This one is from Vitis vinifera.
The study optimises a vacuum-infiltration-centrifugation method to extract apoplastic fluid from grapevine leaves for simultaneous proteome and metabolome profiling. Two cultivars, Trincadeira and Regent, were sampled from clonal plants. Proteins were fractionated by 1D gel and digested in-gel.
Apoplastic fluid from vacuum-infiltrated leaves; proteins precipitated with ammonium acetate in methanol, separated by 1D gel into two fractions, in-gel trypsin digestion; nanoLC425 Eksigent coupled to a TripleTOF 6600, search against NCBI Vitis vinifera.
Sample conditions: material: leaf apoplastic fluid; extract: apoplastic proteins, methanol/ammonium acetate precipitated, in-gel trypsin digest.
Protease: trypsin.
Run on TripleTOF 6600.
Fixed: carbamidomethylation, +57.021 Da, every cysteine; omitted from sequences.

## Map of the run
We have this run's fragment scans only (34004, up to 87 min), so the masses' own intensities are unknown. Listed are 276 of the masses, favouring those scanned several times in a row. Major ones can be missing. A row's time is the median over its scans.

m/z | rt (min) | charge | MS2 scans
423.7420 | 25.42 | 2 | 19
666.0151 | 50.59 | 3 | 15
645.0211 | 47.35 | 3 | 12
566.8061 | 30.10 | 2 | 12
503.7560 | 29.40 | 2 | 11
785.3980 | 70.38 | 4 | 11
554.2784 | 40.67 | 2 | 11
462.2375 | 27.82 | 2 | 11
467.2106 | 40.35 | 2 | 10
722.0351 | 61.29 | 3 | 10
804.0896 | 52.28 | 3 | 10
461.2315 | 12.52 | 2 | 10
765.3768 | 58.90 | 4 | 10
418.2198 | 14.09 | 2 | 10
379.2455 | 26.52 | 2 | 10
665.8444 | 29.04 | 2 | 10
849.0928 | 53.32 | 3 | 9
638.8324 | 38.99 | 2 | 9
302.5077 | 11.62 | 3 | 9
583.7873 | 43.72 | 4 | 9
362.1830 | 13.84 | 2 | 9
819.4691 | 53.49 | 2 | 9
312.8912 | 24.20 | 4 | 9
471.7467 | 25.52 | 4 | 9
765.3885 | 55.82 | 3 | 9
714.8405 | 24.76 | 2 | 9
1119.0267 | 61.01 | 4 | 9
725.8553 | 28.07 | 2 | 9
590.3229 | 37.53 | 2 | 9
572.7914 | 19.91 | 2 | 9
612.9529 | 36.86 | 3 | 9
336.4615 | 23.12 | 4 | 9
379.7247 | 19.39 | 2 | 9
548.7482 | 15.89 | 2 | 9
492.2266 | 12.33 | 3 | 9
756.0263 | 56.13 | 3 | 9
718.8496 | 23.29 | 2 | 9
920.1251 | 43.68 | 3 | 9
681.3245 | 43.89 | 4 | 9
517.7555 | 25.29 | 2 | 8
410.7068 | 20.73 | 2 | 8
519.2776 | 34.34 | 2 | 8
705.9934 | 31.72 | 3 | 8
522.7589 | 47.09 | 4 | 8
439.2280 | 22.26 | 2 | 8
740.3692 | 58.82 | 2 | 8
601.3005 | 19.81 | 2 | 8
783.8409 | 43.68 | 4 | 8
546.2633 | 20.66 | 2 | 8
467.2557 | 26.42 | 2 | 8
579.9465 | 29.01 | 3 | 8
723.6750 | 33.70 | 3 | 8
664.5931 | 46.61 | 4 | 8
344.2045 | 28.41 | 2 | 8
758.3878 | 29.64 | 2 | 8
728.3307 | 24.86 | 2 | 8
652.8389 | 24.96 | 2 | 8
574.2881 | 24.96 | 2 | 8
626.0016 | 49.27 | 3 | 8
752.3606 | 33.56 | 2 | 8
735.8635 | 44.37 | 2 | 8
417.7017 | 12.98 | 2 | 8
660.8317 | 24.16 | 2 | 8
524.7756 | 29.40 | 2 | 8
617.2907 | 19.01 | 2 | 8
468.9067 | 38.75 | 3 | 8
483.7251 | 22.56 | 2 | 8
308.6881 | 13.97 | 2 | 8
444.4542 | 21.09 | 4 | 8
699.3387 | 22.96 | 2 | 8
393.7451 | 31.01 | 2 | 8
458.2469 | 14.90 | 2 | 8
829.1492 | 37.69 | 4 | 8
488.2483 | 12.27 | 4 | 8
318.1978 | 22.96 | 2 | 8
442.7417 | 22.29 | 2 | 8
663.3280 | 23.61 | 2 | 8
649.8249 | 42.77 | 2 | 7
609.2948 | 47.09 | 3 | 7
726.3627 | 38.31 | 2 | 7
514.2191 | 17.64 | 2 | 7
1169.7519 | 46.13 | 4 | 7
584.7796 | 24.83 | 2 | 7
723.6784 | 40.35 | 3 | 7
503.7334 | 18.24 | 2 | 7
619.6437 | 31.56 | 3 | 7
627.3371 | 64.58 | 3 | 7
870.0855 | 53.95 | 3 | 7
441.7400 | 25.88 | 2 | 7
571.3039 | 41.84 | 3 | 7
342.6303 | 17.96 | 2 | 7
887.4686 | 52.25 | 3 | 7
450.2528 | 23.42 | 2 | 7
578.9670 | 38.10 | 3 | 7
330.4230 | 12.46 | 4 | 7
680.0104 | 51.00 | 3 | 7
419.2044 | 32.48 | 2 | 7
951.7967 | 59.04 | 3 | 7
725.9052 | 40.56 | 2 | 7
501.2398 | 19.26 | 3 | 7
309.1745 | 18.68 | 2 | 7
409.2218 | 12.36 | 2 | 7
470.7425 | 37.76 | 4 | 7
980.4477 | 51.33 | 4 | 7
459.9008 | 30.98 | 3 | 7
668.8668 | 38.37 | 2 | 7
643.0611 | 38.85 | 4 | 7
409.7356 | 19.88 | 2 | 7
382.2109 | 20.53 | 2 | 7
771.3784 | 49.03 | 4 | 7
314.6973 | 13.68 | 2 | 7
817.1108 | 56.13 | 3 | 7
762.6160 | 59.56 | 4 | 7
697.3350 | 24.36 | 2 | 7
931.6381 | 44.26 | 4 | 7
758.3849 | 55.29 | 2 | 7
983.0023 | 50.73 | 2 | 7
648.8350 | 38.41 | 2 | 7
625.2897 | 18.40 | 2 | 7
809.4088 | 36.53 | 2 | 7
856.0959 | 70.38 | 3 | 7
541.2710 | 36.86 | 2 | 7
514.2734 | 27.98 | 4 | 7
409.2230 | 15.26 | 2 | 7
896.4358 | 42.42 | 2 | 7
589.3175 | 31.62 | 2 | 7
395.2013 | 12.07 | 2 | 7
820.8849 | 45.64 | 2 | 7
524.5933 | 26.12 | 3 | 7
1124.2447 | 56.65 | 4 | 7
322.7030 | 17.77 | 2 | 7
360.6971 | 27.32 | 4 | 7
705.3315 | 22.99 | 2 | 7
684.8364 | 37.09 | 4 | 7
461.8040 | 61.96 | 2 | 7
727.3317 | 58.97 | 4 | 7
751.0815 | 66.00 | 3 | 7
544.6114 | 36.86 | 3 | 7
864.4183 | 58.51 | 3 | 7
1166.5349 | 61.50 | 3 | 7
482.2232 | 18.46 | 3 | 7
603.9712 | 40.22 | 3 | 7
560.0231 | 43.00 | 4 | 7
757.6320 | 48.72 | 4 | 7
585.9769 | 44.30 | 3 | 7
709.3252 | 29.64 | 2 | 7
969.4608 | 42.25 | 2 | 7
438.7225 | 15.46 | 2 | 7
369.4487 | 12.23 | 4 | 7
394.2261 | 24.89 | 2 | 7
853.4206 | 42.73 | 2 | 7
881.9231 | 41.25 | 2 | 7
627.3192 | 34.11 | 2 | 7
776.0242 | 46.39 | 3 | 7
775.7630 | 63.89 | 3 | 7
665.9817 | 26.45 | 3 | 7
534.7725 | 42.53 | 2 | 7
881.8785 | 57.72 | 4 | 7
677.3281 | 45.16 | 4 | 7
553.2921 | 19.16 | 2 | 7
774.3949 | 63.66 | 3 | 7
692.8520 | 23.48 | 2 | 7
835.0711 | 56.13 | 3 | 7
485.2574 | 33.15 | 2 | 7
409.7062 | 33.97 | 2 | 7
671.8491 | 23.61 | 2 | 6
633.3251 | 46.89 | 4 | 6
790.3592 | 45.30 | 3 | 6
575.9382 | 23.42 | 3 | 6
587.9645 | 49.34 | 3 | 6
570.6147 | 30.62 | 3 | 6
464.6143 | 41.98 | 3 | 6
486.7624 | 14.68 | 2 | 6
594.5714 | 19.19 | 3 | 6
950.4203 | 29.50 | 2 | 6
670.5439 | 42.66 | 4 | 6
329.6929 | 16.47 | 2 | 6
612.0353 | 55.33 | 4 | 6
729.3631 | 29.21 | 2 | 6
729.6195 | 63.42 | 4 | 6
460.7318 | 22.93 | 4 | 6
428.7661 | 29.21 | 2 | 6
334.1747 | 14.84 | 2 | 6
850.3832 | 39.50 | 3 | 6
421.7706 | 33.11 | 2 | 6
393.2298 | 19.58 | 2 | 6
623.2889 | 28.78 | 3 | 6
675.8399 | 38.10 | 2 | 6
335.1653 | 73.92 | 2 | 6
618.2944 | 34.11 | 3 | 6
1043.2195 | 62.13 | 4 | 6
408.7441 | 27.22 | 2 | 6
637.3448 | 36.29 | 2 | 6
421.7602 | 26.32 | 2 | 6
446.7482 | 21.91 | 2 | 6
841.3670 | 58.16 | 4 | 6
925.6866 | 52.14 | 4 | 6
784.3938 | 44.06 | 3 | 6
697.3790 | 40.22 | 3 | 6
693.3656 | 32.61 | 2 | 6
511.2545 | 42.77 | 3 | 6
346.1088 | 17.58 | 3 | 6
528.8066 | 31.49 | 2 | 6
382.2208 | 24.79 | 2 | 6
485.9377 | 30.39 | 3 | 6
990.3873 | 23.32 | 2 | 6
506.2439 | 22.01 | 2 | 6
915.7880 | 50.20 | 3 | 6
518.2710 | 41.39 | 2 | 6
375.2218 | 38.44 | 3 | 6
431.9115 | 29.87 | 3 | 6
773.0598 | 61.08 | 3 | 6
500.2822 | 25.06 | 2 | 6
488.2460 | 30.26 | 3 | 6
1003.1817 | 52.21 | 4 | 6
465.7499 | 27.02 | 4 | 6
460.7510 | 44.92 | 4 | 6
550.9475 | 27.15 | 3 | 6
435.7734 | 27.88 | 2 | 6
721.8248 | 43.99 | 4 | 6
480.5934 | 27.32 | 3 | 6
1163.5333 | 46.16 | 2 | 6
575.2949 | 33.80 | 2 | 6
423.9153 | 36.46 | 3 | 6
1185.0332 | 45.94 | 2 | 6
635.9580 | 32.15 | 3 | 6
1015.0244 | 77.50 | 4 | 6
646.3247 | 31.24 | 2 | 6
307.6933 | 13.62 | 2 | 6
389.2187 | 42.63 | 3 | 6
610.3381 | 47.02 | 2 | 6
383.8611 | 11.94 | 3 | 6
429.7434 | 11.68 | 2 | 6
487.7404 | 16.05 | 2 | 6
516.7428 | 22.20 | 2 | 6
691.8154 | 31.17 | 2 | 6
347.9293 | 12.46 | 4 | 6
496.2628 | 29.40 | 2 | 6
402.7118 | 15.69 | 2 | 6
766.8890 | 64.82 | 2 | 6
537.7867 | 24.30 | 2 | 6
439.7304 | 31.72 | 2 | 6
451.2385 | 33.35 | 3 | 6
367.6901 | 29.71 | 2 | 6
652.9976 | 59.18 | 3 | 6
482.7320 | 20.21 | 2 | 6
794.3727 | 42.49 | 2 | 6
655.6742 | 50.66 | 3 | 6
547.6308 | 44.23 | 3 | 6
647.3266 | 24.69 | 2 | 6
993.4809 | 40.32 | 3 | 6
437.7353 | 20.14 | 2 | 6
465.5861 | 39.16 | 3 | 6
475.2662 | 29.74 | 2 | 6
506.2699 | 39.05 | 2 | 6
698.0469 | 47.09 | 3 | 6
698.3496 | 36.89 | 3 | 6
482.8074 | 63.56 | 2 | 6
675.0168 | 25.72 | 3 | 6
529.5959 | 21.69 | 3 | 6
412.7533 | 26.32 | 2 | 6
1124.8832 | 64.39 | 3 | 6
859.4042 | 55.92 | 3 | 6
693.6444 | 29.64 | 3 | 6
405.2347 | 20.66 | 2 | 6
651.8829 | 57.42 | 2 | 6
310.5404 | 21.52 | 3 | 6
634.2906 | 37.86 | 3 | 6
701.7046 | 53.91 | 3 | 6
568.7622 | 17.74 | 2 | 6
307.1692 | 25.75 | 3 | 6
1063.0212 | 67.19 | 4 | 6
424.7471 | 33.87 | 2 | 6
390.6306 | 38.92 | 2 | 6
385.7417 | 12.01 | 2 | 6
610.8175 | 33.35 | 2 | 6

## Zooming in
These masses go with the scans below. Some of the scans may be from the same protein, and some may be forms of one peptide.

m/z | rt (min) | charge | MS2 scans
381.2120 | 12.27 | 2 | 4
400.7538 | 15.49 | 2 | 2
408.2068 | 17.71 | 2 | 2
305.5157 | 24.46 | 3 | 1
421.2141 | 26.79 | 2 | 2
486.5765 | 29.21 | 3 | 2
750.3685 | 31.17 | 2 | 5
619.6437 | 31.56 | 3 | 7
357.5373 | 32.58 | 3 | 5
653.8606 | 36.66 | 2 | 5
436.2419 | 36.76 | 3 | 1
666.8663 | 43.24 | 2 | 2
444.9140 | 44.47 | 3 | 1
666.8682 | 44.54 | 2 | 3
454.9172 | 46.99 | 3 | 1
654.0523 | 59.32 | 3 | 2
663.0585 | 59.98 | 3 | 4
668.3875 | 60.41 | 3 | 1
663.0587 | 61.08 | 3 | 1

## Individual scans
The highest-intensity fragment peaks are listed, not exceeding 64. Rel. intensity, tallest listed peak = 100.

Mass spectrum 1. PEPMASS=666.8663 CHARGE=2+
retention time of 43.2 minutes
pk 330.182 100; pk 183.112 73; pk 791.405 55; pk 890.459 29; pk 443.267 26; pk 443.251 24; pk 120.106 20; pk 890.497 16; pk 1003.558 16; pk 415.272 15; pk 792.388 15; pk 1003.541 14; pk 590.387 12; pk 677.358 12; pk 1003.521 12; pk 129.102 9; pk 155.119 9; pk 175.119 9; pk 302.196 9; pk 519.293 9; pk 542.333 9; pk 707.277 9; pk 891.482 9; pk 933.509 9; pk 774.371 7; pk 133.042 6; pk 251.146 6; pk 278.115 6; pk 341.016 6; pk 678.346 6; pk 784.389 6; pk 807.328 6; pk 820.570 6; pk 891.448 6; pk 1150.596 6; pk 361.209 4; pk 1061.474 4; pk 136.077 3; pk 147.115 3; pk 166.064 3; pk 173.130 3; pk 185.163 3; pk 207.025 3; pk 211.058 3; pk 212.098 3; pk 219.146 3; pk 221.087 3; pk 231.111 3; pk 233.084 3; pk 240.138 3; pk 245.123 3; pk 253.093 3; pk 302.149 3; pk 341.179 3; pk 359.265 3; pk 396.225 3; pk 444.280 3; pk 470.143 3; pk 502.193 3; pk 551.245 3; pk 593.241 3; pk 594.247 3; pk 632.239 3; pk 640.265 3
First choice: [+26.0157]-VGFLVNSAASVSR
Probability correct: 90%
Source protein: Beta-xylosidase/alpha-L-arabinofuranosidase 2 (Xyl2_1, A0A438HJJ1)
Identified fragments: 155.119 -> a2, 175.119 -> y1, 183.112 -> b2, 245.123 -> y2-17, 330.182 -> b3, 415.272 -> a4, 443.267 -> b4, 519.293 -> y5, 542.333 -> b5, 677.358 -> y7, 774.371 -> y8-17, 791.405 -> y8, 890.459 -> y9, 891.448 -> y9 13C, 1003.558 -> y10, 1150.596 -> y11

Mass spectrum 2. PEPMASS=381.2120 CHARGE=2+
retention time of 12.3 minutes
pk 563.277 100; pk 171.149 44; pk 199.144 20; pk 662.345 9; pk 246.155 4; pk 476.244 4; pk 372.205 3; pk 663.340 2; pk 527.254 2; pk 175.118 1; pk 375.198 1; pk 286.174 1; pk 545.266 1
First choice: VVSTEAR
Probability correct: 99%
Source protein: Beta-xylosidase/alpha-L-arabinofuranosidase 2 (Xyl2_1, A0A438HJJ1)
Identified fragments: 171.149 -> a2, 175.118 -> y1, 199.144 -> b2, 246.155 -> y2, 286.174 -> b3, 372.205 -> parent-18(2+), 375.198 -> y3, 476.244 -> y4, 545.266 -> y5-18, 563.277 -> y5, 662.345 -> y6, 663.340 -> y6 13C

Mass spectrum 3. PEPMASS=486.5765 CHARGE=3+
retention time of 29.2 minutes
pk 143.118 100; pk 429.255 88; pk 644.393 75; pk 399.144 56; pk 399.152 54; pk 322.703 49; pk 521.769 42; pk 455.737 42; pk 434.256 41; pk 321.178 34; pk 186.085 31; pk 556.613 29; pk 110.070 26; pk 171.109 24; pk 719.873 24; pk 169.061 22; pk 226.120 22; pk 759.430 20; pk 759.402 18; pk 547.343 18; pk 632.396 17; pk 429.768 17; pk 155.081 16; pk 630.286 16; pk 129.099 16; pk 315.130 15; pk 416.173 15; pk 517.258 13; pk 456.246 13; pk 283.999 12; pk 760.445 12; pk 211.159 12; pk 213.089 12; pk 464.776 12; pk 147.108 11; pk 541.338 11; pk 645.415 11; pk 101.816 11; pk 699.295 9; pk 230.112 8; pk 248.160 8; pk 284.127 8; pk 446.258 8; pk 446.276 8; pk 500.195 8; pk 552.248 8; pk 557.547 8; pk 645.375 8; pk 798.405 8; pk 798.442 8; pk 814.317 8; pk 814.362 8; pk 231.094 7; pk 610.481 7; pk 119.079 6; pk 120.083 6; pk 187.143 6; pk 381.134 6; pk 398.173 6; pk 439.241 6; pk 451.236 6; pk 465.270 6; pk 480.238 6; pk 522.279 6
First choice: GQETPGEDPLLSSK
Probability correct: 99%
Source protein: Beta-xylosidase/alpha-L-arabinofuranosidase 2 (Xyl2_1, A0A438HJJ1)
Identified fragments: 129.099 -> y1-18, 147.108 -> y1, 169.061 -> b2-17, 186.085 -> b2, 284.127 -> int PGE, 315.130 -> b3, 321.178 -> y3, 322.703 -> y6(2+), 398.173 -> b4-18, 399.152 -> b4-17, 416.173 -> b4, 434.256 -> y4, 521.769 -> y10(2+), 522.279 -> y10(2+) 13C, 547.343 -> y5, 552.248 -> b6-18, 644.393 -> y6, 699.295 -> b7, 759.430 -> y7, 760.445 -> y7 13C, 814.317 -> b8

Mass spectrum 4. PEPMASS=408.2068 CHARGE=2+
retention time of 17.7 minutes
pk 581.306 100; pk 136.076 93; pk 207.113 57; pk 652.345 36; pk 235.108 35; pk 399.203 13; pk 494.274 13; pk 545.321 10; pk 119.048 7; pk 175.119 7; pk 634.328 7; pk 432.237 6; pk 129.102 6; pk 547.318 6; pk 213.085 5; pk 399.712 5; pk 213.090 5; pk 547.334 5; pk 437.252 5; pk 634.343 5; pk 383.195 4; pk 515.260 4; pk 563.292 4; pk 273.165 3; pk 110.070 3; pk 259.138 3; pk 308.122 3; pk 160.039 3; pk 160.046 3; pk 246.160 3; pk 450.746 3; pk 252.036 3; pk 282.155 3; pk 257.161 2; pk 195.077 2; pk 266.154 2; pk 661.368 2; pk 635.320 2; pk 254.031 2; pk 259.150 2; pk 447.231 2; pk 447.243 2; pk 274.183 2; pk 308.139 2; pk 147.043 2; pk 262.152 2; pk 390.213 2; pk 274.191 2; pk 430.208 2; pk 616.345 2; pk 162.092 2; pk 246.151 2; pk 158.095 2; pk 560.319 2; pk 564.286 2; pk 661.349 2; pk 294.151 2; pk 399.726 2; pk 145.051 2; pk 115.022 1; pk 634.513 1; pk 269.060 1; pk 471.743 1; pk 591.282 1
First choice: YASGYVR
Probability correct: 99%
Source protein: Beta-xylosidase/alpha-L-arabinofuranosidase 2 (Xyl2_1, A0A438HJJ1)
Identified fragments: 136.076 -> imm. Y, 158.095 -> y1-17, 175.119 -> y1, 207.113 -> a2, 235.108 -> b2, 257.161 -> y2-17, 274.191 -> y2, 282.155 -> y5-18(2+), 308.122 -> int SGY, 399.203 -> parent-18(2+), 399.712 -> parent-18(2+) 13C, 437.252 -> y3, 494.274 -> y4, 563.292 -> y5-18, 564.286 -> y5-18 13C, 581.306 -> y5, 634.328 -> y6-18, 635.320 -> y6-17, 652.345 -> y6

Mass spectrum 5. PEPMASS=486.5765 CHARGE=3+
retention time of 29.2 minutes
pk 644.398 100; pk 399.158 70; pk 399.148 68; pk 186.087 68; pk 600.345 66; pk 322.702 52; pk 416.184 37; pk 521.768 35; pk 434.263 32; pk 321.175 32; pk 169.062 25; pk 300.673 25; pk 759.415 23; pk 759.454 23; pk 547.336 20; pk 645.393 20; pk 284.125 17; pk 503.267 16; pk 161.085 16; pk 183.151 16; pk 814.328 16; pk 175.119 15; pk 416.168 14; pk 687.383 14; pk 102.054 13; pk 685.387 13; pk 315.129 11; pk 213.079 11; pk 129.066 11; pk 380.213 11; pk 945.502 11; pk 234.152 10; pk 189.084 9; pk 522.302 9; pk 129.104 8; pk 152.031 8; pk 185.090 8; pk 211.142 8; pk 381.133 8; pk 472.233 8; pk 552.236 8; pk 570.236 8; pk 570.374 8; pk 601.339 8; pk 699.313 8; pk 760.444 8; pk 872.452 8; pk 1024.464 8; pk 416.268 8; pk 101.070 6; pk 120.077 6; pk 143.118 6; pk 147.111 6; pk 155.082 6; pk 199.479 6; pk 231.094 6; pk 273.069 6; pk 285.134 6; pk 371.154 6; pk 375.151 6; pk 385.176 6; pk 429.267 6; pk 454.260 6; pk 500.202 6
Same precursor as scan 3 and at about the same time. The peaks in common include scan 3's y1, y3, y4, y5, y6, y6(2+), y7 and y10(2+).
First choice: GQETPGEDPLLSSK
Probability correct: 99%
Source protein: Beta-xylosidase/alpha-L-arabinofuranosidase 2 (Xyl2_1, A0A438HJJ1)
Identified fragments: 101.070 -> imm. Q, 102.054 -> imm. E, 129.104 -> y1-18, 147.111 -> y1, 155.082 -> int PG, 169.062 -> b2-17, 183.151 -> int PL-28, 186.087 -> b2, 211.142 -> int PL, 231.094 -> int ET, 234.152 -> y2, 284.125 -> int PGE, 285.134 -> int PGE 13C, 315.129 -> b3, 321.175 -> y3, 322.702 -> y6(2+), 380.213 -> y7(2+), 385.176 -> int ETPG, 399.148 -> b4-17, 416.184 -> b4, 434.263 -> y4, 521.768 -> y10(2+), 547.336 -> y5, 552.236 -> b6-18, 570.236 -> b6, 644.398 -> y6, 645.393 -> y6 13C, 699.313 -> b7, 759.415 -> y7, 814.328 -> b8, 945.502 -> y9, 1024.464 -> b10

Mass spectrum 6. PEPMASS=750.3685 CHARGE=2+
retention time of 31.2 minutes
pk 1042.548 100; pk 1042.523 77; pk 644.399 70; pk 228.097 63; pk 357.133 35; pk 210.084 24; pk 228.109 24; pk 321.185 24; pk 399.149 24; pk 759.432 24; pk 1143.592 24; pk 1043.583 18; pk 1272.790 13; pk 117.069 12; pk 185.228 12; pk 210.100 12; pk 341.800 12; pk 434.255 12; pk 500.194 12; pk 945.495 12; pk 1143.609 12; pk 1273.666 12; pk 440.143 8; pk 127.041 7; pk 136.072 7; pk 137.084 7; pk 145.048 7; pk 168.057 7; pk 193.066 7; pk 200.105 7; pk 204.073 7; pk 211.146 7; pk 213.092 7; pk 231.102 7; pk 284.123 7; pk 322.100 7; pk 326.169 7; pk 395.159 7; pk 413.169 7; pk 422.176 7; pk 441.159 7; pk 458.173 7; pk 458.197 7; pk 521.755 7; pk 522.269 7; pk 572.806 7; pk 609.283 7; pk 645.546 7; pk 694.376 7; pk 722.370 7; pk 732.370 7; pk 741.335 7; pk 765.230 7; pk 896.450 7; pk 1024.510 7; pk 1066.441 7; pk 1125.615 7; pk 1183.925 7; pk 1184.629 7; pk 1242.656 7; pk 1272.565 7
Against scan 3, the neutral mass is about 42.01 Da heavier. Shared peaks include that scan's y3, y4, y6 and y7. Moved by the same mass: scan 3's b2 to 228.097, b4 to 458.197.
First choice: [+42.0106]-GQETPGEDPLLSSK
Probability correct: 85%
Source protein: Beta-xylosidase/alpha-L-arabinofuranosidase 2 (Xyl2_1, A0A438HJJ1)
Identified fragments: 200.105 -> a2, 210.084 -> b2-18, 211.146 -> int PL, 228.097 -> b2, 231.102 -> int ET, 284.123 -> int PGE, 321.185 -> y3, 326.169 -> int DPL, 357.133 -> b3, 399.149 -> int PGED, 434.255 -> y4, 441.159 -> b4-17, 458.197 -> b4, 521.755 -> y10(2+), 609.283 -> int PGEDPL, 644.399 -> y6, 741.335 -> parent-18(2+), 759.432 -> y7, 945.495 -> y9, 1024.510 -> y10-18, 1042.548 -> y10, 1066.441 -> b10, 1125.615 -> y11-18, 1143.592 -> y11

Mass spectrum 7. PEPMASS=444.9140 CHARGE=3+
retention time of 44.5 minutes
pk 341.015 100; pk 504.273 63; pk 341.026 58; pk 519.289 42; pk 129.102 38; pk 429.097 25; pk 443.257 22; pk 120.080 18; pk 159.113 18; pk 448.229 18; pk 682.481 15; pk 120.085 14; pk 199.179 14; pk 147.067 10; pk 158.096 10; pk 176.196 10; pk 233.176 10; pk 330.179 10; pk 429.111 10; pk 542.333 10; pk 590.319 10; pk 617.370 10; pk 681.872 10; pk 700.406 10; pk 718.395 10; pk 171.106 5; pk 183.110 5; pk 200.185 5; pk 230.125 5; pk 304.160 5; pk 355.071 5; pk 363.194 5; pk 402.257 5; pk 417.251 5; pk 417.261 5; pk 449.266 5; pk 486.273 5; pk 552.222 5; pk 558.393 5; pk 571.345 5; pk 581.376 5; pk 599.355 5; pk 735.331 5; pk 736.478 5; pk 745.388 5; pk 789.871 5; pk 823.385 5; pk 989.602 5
Same neutral mass as scan 1, in a different charge state. Recurring here: scan 1's b2, b3, b4, b5 and y5.
First choice: [+26.0157]-VGFLVNSAASVSR
Probability correct: 85%
Source protein: Beta-xylosidase/alpha-L-arabinofuranosidase 2 (Xyl2_1, A0A438HJJ1)
Identified fragments: 120.080 -> imm. F, 158.096 -> y1-17, 183.110 -> b2, 330.179 -> b3, 443.257 -> b4, 519.289 -> y5, 542.333 -> b5, 590.319 -> y6

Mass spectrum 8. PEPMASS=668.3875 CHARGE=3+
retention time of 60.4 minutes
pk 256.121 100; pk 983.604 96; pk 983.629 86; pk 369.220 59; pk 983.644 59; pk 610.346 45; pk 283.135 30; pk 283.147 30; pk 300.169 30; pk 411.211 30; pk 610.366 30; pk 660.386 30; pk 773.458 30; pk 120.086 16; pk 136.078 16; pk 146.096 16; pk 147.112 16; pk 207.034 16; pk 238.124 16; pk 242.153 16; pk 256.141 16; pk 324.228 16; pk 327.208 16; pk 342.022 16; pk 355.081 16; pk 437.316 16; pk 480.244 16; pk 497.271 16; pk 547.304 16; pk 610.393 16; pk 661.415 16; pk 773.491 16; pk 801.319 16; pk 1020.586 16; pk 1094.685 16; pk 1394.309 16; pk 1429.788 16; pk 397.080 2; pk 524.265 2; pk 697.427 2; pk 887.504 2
First choice: [+42.0106]-VNIQLPGQQPLLITEVAK
Probability correct: 85%
Source protein: a variant or close relative of Beta-xylosidase/alpha-L-arabinofuranosidase 2 (Xyl2_1, A0A438HJJ1)
Identified fragments: 147.112 -> y1, 238.124 -> b2-18, 242.153 -> int IQ, 256.121 -> b2, 283.135 -> int PGQ, 324.228 -> int PLL, 369.220 -> b3, 437.316 -> int PLLI, 480.244 -> b4-17, 497.271 -> b4, 547.304 -> y5, 610.346 -> b5, 660.386 -> y6, 697.427 -> y13(2+), 773.491 -> y7, 983.604 -> y9, 1020.586 -> b9, 1094.685 -> y10-17

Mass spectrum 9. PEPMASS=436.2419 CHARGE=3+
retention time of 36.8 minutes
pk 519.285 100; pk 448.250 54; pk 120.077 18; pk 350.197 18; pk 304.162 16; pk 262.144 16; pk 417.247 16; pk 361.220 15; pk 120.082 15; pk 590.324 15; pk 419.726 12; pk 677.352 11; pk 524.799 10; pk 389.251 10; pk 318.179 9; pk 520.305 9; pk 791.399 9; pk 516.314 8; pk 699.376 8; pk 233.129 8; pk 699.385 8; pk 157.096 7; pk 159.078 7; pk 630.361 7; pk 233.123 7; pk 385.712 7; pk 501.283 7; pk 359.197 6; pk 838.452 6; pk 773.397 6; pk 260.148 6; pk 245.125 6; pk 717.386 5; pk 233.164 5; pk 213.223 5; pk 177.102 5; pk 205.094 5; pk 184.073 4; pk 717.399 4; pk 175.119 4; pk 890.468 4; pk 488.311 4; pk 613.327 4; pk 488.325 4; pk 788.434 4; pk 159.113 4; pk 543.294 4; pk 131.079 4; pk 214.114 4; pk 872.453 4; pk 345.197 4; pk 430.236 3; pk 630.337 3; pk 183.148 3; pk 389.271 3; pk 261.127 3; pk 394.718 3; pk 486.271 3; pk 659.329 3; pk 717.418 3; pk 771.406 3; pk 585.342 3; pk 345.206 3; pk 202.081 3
Relative to scan 1, this peptide measures about 26.01 Da lighter. Shared peaks include scan 1's y1, y5, y7, y8 and y9. Shifted by that mass: scan 1's b2 to 157.096, b3 to 304.162, b4 to 417.247, b5 to 516.314.
First choice: VGFLVNSAASVSR
Probability correct: 99%
Source protein: Beta-xylosidase/alpha-L-arabinofuranosidase 2 (Xyl2_1, A0A438HJJ1)
Identified fragments: 120.082 -> imm. F, 131.079 -> int SA-28, 157.096 -> b2, 159.078 -> int SA, 175.119 -> y1, 177.102 -> int GF-28, 184.073 -> int NS-18, 202.081 -> int NS, 205.094 -> int GF, 214.114 -> int VN, 245.125 -> y2-17, 260.148 -> y5(2+), 262.144 -> y2, 304.162 -> b3, 318.179 -> int GFL, 361.220 -> y3, 389.251 -> a4, 417.247 -> b4, 430.236 -> parent-18(3+), 448.250 -> y4, 488.325 -> a5, 501.283 -> y5-18, 516.314 -> b5, 519.285 -> y5, 590.324 -> y6, 613.327 -> b6-17, 630.361 -> b6, 677.352 -> y7, 699.385 -> b7-18, 717.399 -> b7, 771.406 -> b8-17, 773.397 -> y8-18, 788.434 -> b8, 791.399 -> y8, 872.453 -> y9-18, 890.468 -> y9

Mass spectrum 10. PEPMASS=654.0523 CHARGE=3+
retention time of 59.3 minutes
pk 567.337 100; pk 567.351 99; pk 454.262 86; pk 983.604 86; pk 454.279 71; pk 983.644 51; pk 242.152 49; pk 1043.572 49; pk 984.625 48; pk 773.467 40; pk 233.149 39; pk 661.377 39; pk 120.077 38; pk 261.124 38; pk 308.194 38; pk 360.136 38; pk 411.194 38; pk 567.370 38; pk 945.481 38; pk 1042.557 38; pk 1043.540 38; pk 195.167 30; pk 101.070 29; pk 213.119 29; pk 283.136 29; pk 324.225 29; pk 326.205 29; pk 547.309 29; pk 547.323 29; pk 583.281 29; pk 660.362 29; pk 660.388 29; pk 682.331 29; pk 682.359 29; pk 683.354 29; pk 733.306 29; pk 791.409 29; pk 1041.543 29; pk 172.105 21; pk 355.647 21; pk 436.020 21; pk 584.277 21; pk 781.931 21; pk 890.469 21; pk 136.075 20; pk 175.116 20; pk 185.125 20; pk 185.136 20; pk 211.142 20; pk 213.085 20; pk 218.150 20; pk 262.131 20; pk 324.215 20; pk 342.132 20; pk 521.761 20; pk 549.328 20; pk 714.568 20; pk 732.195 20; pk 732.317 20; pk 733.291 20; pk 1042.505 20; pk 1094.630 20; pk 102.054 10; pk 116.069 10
First choice: [+26.0157]-VSIQLPGQQPLLITEVAK
Probability correct: 85%
Source protein: a variant or close relative of Beta-xylosidase/alpha-L-arabinofuranosidase 2 (Xyl2_1, A0A438HJJ1)
Identified fragments: 101.070 -> imm. Q, 102.054 -> imm. E, 185.125 -> a2, 213.119 -> b2, 218.150 -> y2, 283.136 -> int PGQ, 308.194 -> b3-18, 324.225 -> int PLL, 326.205 -> b3, 411.194 -> int PGQQ, 454.262 -> b4, 547.309 -> y5, 547.323 -> y10-18(2+), 549.328 -> b5-18, 567.351 -> b5, 660.388 -> y6, 773.467 -> y7, 983.604 -> y9, 1094.630 -> y10-17

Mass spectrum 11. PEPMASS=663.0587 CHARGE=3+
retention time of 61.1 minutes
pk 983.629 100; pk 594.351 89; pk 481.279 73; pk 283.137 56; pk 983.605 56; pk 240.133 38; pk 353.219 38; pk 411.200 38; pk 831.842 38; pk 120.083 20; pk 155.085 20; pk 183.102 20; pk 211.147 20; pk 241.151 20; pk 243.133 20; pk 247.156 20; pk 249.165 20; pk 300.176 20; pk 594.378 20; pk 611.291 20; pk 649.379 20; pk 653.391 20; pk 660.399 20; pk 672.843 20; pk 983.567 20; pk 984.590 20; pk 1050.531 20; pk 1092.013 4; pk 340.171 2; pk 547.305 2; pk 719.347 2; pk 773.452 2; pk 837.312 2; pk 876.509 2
Against scan 8, this peptide measures about 15.99 Da lighter. Shared peaks include that scan's y5, y6 and y9. Moved by the same mass: scan 8's b2 to 240.133, b4 to 481.279, b5 to 594.351.
First choice: [+26.0157]-VNIQLPGQQPLLITEVAK
Probability correct: 90%
Source protein: a variant or close relative of Beta-xylosidase/alpha-L-arabinofuranosidase 2 (Xyl2_1, A0A438HJJ1)
Identified fragments: 240.133 -> b2, 283.137 -> int PGQ, 353.219 -> b3, 411.200 -> int PGQQ, 481.279 -> b4, 547.305 -> y5, 594.351 -> b5, 660.399 -> y6, 773.452 -> y7, 876.509 -> b8, 983.605 -> y9

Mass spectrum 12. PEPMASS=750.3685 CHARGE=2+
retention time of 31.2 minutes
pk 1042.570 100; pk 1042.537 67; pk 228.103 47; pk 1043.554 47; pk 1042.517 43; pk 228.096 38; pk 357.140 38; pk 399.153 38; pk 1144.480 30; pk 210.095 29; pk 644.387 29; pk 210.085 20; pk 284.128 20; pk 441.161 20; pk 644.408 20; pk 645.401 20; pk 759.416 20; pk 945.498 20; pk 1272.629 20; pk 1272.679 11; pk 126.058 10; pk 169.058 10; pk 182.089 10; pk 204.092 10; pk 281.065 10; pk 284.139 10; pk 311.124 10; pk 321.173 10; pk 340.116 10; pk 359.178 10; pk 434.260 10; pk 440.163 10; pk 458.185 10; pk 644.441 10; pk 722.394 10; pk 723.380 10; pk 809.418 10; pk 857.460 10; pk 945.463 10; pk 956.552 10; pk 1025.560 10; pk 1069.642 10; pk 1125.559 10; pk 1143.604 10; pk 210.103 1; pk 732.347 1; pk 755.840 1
The same precursor as scan 6 and at about the same time. Recurring here: scan 6's b2, b3, y4, y6, y7, y9, y10 and y11.
First choice: [+42.0106]-GQETPGEDPLLSSK
Probability correct: 80%
Source protein: Beta-xylosidase/alpha-L-arabinofuranosidase 2 (Xyl2_1, A0A438HJJ1), if the peptide is right
Identified fragments: 210.085 -> b2-18, 228.096 -> b2, 284.128 -> int PGE, 321.173 -> y3, 340.116 -> b3-17, 357.140 -> b3, 399.153 -> int PGED, 434.260 -> y4, 441.161 -> b4-17, 458.185 -> b4, 644.408 -> y6, 759.416 -> y7, 945.498 -> y9, 1042.537 -> y10, 1043.554 -> y10 13C, 1125.559 -> y11-18, 1143.604 -> y11, 1272.629 -> y12

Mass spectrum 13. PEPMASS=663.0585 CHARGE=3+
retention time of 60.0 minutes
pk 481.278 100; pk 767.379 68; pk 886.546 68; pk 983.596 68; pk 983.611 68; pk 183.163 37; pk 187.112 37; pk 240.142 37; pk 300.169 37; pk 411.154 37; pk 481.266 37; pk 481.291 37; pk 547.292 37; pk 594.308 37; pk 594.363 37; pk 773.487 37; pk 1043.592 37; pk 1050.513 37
First choice: [+26.0157]-VNIQLPGQQPLLITEVAK
Probability correct: 40%
Source protein: a variant or close relative of Beta-xylosidase/alpha-L-arabinofuranosidase 2 (Xyl2_1, A0A438HJJ1), if the peptide is right
Identified fragments: 240.142 -> b2, 481.278 -> b4, 547.292 -> y5, 594.363 -> b5, 773.487 -> y7, 886.546 -> y8, 983.611 -> y9

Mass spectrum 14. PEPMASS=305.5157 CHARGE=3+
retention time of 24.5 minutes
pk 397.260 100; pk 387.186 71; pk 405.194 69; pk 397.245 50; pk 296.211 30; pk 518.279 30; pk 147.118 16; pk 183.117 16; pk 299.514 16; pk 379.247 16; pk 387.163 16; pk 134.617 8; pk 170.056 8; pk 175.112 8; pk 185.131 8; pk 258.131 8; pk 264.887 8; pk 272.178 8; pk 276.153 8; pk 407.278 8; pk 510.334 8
First choice: [+26.0157]-RLTLEEK
Probability correct: 85%
Source protein: Beta-xylosidase/alpha-L-arabinofuranosidase 2 (Xyl2_1, A0A438HJJ1)
Identified fragments: 147.118 -> y1, 183.117 -> b1, 276.153 -> y2, 296.211 -> b2, 299.514 -> parent-18(3+), 379.247 -> b3-18, 387.186 -> y3-18, 397.260 -> b3, 405.194 -> y3, 510.334 -> b4, 518.279 -> y4

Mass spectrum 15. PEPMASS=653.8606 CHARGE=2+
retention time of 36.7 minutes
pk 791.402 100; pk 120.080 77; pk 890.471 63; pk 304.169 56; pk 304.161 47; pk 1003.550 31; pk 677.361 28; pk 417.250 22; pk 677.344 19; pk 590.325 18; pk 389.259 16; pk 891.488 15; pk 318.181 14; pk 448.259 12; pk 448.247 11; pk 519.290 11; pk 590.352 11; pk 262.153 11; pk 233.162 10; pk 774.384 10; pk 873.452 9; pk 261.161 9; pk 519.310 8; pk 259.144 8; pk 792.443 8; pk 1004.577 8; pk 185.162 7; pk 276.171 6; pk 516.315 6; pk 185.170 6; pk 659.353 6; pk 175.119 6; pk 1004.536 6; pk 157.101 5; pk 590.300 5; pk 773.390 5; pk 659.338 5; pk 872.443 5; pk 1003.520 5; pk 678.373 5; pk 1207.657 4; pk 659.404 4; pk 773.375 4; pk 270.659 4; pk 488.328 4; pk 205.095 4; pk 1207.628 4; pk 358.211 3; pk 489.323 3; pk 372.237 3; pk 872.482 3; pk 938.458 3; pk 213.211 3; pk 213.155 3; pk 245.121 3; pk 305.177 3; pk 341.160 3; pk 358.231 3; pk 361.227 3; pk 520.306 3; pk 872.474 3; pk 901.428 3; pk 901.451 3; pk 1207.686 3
The same neutral mass as scan 9, in a different charge state and at about the same time. Shared peaks include scan 9's y1, y3, y4, y5, y6, y7, y8 and y9.
First choice: VGFLVNSAASVSR
Probability correct: 99%
Source protein: Beta-xylosidase/alpha-L-arabinofuranosidase 2 (Xyl2_1, A0A438HJJ1)
Identified fragments: 120.080 -> imm. F, 157.101 -> b2, 175.119 -> y1, 205.095 -> int GF, 233.162 -> int FL-28, 245.121 -> y2-17, 261.161 -> int FL, 262.153 -> y2, 276.171 -> a3, 304.169 -> b3, 305.177 -> b3 13C, 318.181 -> int GFL, 361.227 -> y3, 389.259 -> a4, 417.250 -> b4, 448.247 -> y4, 488.328 -> a5, 516.315 -> b5, 519.290 -> y5, 590.325 -> y6, 659.353 -> y7-18, 677.361 -> y7, 678.373 -> y7 13C, 773.390 -> y8-18, 774.384 -> y8-17, 791.402 -> y8, 872.474 -> y9-18, 873.452 -> y9-17, 890.471 -> y9, 891.488 -> y9 13C, 1003.550 -> y10, 1207.657 -> y12

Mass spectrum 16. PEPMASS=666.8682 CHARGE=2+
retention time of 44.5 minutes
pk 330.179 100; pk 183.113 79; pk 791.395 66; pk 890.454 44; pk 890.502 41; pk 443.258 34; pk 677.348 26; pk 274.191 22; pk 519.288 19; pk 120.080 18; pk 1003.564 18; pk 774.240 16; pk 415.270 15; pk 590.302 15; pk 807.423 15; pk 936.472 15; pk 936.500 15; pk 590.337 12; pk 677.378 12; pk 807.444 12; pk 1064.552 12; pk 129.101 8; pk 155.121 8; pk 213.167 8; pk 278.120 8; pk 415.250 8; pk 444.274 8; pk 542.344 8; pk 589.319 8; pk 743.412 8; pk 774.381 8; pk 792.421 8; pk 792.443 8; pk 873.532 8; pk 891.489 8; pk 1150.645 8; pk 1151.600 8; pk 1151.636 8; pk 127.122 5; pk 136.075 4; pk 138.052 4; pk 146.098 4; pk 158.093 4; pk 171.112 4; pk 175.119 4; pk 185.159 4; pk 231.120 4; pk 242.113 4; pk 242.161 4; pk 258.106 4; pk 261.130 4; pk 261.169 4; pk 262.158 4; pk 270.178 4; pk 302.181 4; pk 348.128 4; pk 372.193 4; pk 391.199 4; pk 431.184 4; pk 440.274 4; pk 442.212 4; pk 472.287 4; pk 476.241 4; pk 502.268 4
Same neutral mass as scan 7, at another charge and at about the same time. Shared peaks include scan 7's b2, b3, b4, b5 and y5.
First choice: [+26.0157]-VGFLVNSAASVSR
Probability correct: 85%
Source protein: Beta-xylosidase/alpha-L-arabinofuranosidase 2 (Xyl2_1, A0A438HJJ1)
Identified fragments: 120.080 -> imm. F, 155.121 -> a2, 158.093 -> y1-17, 175.119 -> y1, 183.113 -> b2, 262.158 -> y2, 302.181 -> a3, 330.179 -> b3, 372.193 -> int VNSA, 415.270 -> a4, 443.258 -> b4, 502.268 -> y10(2+), 519.288 -> y5, 542.344 -> b5, 590.337 -> y6, 677.348 -> y7, 743.412 -> b7, 774.381 -> y8-17, 791.395 -> y8, 890.454 -> y9, 1003.564 -> y10, 1150.645 -> y11, 1151.636 -> y11 13C

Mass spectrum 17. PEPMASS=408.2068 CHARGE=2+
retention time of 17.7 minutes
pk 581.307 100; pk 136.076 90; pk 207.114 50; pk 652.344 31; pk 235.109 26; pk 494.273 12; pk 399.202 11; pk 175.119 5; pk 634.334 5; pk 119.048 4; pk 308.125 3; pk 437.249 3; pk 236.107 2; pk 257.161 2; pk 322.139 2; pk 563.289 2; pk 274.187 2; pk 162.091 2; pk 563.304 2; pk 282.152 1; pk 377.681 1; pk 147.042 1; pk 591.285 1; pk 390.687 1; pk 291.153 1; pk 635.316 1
The same precursor as scan 4 and at about the same time. Recurring here: that scan's b2, y1, y2, y3, y4, y5 and y6.
First choice: YASGYVR
Probability correct: 99%
Source protein: Beta-xylosidase/alpha-L-arabinofuranosidase 2 (Xyl2_1, A0A438HJJ1)
Identified fragments: 136.076 -> imm. Y, 175.119 -> y1, 207.114 -> a2, 235.109 -> b2, 257.161 -> y2-17, 274.187 -> y2, 282.152 -> y5-18(2+), 291.153 -> y5(2+), 308.125 -> int SGY, 322.139 -> b3, 399.202 -> parent-18(2+), 437.249 -> y3, 494.273 -> y4, 563.289 -> y5-18, 581.307 -> y5, 634.334 -> y6-18, 635.316 -> y6-17, 652.344 -> y6

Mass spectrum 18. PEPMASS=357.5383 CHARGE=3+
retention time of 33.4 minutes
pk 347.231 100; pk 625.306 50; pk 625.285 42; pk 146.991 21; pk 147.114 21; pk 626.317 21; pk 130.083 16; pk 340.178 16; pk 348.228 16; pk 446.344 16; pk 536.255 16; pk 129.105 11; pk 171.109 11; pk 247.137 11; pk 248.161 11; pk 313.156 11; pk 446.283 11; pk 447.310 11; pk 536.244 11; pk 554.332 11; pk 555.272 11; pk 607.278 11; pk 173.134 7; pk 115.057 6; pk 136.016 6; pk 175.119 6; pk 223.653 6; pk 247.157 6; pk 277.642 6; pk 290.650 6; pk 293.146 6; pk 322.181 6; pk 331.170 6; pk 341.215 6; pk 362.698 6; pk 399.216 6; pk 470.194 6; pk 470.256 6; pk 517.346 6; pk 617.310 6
First choice: [+42.0106]-LHFNAVVTK
Probability correct: 90%
Source protein: a variant or close relative of Beta-xylosidase/alpha-L-arabinofuranosidase 2 (Xyl2_1, A0A438HJJ1)
Identified fragments: 129.105 -> y1-18, 130.083 -> y1-17, 147.114 -> y1, 223.653 -> y4(2+), 248.161 -> y2, 277.642 -> b4(2+), 313.156 -> b5(2+), 347.231 -> y3, 348.228 -> y3 13C, 362.698 -> b6(2+), 446.283 -> y4, 517.346 -> y5, 536.255 -> b4-18, 607.278 -> b5-18, 625.306 -> b5, 626.317 -> b5 13C

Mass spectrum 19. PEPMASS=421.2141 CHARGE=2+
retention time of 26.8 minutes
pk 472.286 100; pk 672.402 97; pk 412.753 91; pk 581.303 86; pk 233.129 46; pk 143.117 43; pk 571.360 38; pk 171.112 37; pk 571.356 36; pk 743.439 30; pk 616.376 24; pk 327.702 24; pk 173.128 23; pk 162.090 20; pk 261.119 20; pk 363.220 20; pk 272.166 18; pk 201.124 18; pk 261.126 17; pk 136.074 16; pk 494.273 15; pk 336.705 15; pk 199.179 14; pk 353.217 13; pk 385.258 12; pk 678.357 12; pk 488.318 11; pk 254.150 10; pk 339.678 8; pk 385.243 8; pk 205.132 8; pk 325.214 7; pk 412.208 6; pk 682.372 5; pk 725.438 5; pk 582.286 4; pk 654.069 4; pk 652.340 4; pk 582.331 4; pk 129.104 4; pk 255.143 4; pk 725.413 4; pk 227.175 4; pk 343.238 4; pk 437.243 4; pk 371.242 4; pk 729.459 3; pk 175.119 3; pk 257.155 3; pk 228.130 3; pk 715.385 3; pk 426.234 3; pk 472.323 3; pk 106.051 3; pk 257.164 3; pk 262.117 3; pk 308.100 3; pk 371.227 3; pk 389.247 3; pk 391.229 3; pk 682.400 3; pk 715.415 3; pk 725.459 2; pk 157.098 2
Compared with scan 4, this peptide measures about 26.01 Da heavier. Recurring here: scan 4's y1, y3, y4, y5 and y6. Moved by the same mass: that scan's b2 to 261.126.
First choice: [+26.0157]-YASGYVR
Probability correct: 80%
Source protein: Beta-xylosidase/alpha-L-arabinofuranosidase 2 (Xyl2_1, A0A438HJJ1), if the peptide is right
Identified fragments: 136.074 -> imm. Y, 162.090 -> a1, 175.119 -> y1, 233.129 -> a2, 257.164 -> y2-17, 261.126 -> b2, 412.208 -> parent-18(2+), 437.243 -> y3, 494.273 -> y4, 581.303 -> y5, 652.340 -> y6

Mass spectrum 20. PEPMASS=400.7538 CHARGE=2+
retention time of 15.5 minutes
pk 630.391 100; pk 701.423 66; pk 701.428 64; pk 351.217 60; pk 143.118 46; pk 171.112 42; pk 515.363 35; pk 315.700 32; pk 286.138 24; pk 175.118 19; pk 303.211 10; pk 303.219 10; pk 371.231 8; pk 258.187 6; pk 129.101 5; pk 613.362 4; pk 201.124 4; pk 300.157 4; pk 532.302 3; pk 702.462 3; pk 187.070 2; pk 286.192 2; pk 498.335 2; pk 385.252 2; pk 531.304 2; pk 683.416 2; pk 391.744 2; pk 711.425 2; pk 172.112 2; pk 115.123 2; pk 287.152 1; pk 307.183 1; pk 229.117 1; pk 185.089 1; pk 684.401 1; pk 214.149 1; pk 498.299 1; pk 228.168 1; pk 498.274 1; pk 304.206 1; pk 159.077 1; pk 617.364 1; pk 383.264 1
First choice: VADLVKR
Probability correct: 80%
Source protein: Beta-xylosidase/alpha-L-arabinofuranosidase 2 (Xyl2_1, A0A438HJJ1), if the peptide is right
Identified fragments: 143.118 -> a2, 159.077 -> int AD-28, 171.112 -> b2, 172.112 -> b2 13C, 175.118 -> y1, 187.070 -> int AD, 201.124 -> int DL-28, 228.168 -> int VK, 229.117 -> int DL, 258.187 -> y4(2+), 286.138 -> b3, 300.157 -> int ADL, 303.211 -> y2, 307.183 -> y5-17(2+), 315.700 -> y5(2+), 351.217 -> y6(2+), 385.252 -> y3-17, 391.744 -> parent-18(2+), 498.335 -> y4-17, 515.363 -> y4, 613.362 -> y5-17, 630.391 -> y5, 683.416 -> y6-18, 684.401 -> y6-17, 701.428 -> y6

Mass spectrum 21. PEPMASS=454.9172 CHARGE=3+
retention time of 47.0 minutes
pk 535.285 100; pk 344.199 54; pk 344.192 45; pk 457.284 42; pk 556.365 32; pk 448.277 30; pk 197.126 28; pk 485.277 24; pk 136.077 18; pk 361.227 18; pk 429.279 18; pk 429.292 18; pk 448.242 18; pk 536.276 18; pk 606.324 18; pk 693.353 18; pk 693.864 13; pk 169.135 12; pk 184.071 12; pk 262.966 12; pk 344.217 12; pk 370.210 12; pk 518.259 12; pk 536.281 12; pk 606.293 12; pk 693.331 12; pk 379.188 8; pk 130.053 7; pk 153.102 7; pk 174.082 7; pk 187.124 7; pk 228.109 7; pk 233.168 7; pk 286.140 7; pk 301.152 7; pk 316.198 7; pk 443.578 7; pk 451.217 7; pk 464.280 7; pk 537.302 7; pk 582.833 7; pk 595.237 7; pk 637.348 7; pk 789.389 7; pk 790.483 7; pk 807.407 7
First choice: [+26.0157]-IGFLVNSASSVSR
Probability correct: 90%
Source protein: a variant or close relative of Beta-xylosidase/alpha-L-arabinofuranosidase 2 (Xyl2_1, A0A438HJJ1)
Identified fragments: 169.135 -> a2, 197.126 -> b2, 301.152 -> int VNS, 316.198 -> a3, 344.192 -> y3-17, 344.199 -> b3, 361.227 -> y3, 429.292 -> a4, 448.242 -> y4, 457.284 -> b4, 518.259 -> y5-17, 535.285 -> y5, 536.281 -> y5 13C, 556.365 -> b5, 606.324 -> y6, 693.353 -> y7, 789.389 -> y8-18, 807.407 -> y8

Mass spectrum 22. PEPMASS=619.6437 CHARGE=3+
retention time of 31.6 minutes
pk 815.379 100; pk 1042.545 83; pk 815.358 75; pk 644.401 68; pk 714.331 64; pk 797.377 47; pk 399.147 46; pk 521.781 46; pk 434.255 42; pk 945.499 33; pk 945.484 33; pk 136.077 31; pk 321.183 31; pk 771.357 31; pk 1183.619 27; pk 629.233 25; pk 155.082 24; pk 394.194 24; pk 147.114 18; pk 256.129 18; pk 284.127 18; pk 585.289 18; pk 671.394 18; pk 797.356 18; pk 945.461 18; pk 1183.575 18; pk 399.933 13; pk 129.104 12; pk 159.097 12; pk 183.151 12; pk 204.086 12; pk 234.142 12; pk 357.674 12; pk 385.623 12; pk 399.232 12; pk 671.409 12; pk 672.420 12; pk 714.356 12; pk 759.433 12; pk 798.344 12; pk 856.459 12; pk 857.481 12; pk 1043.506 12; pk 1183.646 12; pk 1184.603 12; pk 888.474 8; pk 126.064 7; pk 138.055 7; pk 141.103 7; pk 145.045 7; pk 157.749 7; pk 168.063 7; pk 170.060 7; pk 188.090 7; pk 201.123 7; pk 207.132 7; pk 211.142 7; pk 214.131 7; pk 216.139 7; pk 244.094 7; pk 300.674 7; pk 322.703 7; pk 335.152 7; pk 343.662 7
Relative to scan 3, this peptide measures about 399.20 Da heavier. The peaks in common include scan 3's y1, y3, y4, y6, y6(2+), y7 and y10(2+). Shifted by that mass: that scan's b2 to 585.289 (b5 here), b3 to 714.331 (b6 here), b4 to 815.379 (b7 here).
First choice: WGRGQETPGEDPLLSSK
Probability correct: 99%
Source protein: Beta-xylosidase/alpha-L-arabinofuranosidase 2 (Xyl2_1, A0A438HJJ1)
Identified fragments: 129.104 -> y1-18, 147.114 -> y1, 155.082 -> int PG, 159.097 -> a1, 183.151 -> int PL-28, 201.123 -> int LS, 211.142 -> int PL, 214.131 -> int GR, 216.139 -> y2-18, 234.142 -> y2, 256.129 -> int TPG, 284.127 -> int PGE, 321.183 -> y3, 322.703 -> y6(2+), 357.674 -> b6(2+), 399.147 -> int PGED, 434.255 -> y4, 521.781 -> y10(2+), 585.289 -> b5, 644.401 -> y6, 714.331 -> b6, 759.433 -> y7, 797.377 -> b7-18, 798.344 -> b7-17, 815.379 -> b7, 888.474 -> y8, 945.484 -> y9, 1042.545 -> y10

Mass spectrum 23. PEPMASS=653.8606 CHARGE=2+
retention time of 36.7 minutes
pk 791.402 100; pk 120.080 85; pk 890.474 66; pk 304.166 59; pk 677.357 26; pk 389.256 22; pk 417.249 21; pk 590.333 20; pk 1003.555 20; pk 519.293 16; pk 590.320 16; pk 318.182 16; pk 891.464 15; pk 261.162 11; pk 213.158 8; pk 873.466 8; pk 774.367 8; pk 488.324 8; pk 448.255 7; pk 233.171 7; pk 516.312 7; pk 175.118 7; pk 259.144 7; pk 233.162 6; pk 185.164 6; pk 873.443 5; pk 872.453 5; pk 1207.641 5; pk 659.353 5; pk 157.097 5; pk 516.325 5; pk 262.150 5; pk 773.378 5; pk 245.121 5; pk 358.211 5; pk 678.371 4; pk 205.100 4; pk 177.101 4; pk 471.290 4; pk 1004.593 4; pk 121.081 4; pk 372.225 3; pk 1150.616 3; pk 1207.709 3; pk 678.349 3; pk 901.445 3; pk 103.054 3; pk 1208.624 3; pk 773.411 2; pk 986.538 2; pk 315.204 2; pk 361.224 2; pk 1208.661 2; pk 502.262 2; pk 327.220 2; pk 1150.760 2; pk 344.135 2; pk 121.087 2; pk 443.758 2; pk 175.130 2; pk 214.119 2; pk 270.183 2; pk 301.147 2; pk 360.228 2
The same precursor as scan 15 and at about the same time. Shared peaks include scan 15's y4, y5, y6, y7, y8, y9, y10 and y12.
First choice: VGFLVNSAASVSR
Probability correct: 99%
Source protein: Beta-xylosidase/alpha-L-arabinofuranosidase 2 (Xyl2_1, A0A438HJJ1)
Identified fragments: 120.080 -> imm. F, 121.081 -> imm. F 13C, 157.097 -> b2, 175.118 -> y1, 177.101 -> int GF-28, 185.164 -> int LV-28, 205.100 -> int GF, 213.158 -> int LV, 214.119 -> int VN, 233.162 -> int FL-28, 245.121 -> y2-17, 261.162 -> int FL, 262.150 -> y2, 301.147 -> int VNS, 304.166 -> b3, 318.182 -> int GFL, 360.228 -> int FLV, 361.224 -> y3, 389.256 -> a4, 417.249 -> b4, 448.255 -> y4, 488.324 -> a5, 516.312 -> b5, 519.293 -> y5, 590.320 -> y6, 659.353 -> y7-18, 677.357 -> y7, 678.349 -> y7 13C, 678.371 -> y7 13C, 773.378 -> y8-18, 774.367 -> y8-17, 791.402 -> y8, 872.453 -> y9-18, 873.443 -> y9-17, 890.474 -> y9, 891.464 -> y9 13C, 986.538 -> y10-17, 1003.555 -> y10, 1150.616 -> y11, 1207.641 -> y12, 1208.661 -> y12 13C

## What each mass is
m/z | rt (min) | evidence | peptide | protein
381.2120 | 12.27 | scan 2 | VVSTEAR | Beta-xylosidase/alpha-L-arabinofuranosidase 2 (A0A438HJJ1)
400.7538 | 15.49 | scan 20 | VADLVKR (uncertain) | Beta-xylosidase/alpha-L-arabinofuranosidase 2 (A0A438HJJ1), if the peptide is right
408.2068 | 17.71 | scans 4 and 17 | YASGYVR | Beta-xylosidase/alpha-L-arabinofuranosidase 2 (A0A438HJJ1)
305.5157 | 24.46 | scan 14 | [+26.0157]-RLTLEEK | Beta-xylosidase/alpha-L-arabinofuranosidase 2 (A0A438HJJ1)
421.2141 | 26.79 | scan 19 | [+26.0157]-YASGYVR (uncertain) | Beta-xylosidase/alpha-L-arabinofuranosidase 2 (A0A438HJJ1), if the peptide is right
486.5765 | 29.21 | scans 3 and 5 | GQETPGEDPLLSSK | Beta-xylosidase/alpha-L-arabinofuranosidase 2 (A0A438HJJ1)
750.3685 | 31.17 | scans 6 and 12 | [+42.0106]-GQETPGEDPLLSSK | Beta-xylosidase/alpha-L-arabinofuranosidase 2 (A0A438HJJ1)
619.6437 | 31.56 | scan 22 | WGRGQETPGEDPLLSSK | Beta-xylosidase/alpha-L-arabinofuranosidase 2 (A0A438HJJ1)
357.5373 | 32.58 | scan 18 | [+42.0106]-LHFNAVVTK | a variant or close relative of Beta-xylosidase/alpha-L-arabinofuranosidase 2 (A0A438HJJ1)
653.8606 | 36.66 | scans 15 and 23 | VGFLVNSAASVSR | Beta-xylosidase/alpha-L-arabinofuranosidase 2 (A0A438HJJ1)
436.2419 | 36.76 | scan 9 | VGFLVNSAASVSR | Beta-xylosidase/alpha-L-arabinofuranosidase 2 (A0A438HJJ1)
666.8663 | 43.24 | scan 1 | [+26.0157]-VGFLVNSAASVSR | Beta-xylosidase/alpha-L-arabinofuranosidase 2 (A0A438HJJ1)
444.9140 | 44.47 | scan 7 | [+26.0157]-VGFLVNSAASVSR | Beta-xylosidase/alpha-L-arabinofuranosidase 2 (A0A438HJJ1)
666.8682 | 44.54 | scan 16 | [+26.0157]-VGFLVNSAASVSR | Beta-xylosidase/alpha-L-arabinofuranosidase 2 (A0A438HJJ1)
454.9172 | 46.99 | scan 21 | [+26.0157]-IGFLVNSASSVSR | a variant or close relative of Beta-xylosidase/alpha-L-arabinofuranosidase 2 (A0A438HJJ1)
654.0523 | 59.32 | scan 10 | [+26.0157]-VSIQLPGQQPLLITEVAK | a variant or close relative of Beta-xylosidase/alpha-L-arabinofuranosidase 2 (A0A438HJJ1)
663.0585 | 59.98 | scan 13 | [+26.0157]-VNIQLPGQQPLLITEVAK (only a guess) | a variant or close relative of Beta-xylosidase/alpha-L-arabinofuranosidase 2 (A0A438HJJ1), if the peptide is right
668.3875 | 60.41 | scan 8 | [+42.0106]-VNIQLPGQQPLLITEVAK | a variant or close relative of Beta-xylosidase/alpha-L-arabinofuranosidase 2 (A0A438HJJ1)
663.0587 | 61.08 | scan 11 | [+26.0157]-VNIQLPGQQPLLITEVAK | a variant or close relative of Beta-xylosidase/alpha-L-arabinofuranosidase 2 (A0A438HJJ1)

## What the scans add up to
- Scans 1, 2, 3, 4, 5, 6, 7, 8, 9, 10, 11, 14, 15, 16, 17, 18, 21, 22 and 23: 10 peptides of Beta-xylosidase/alpha-L-arabinofuranosidase 2 (Xyl2_1, A0A438HJJ1) or of its close relatives. Scans 12, 13, 19 and 20 may belong here too.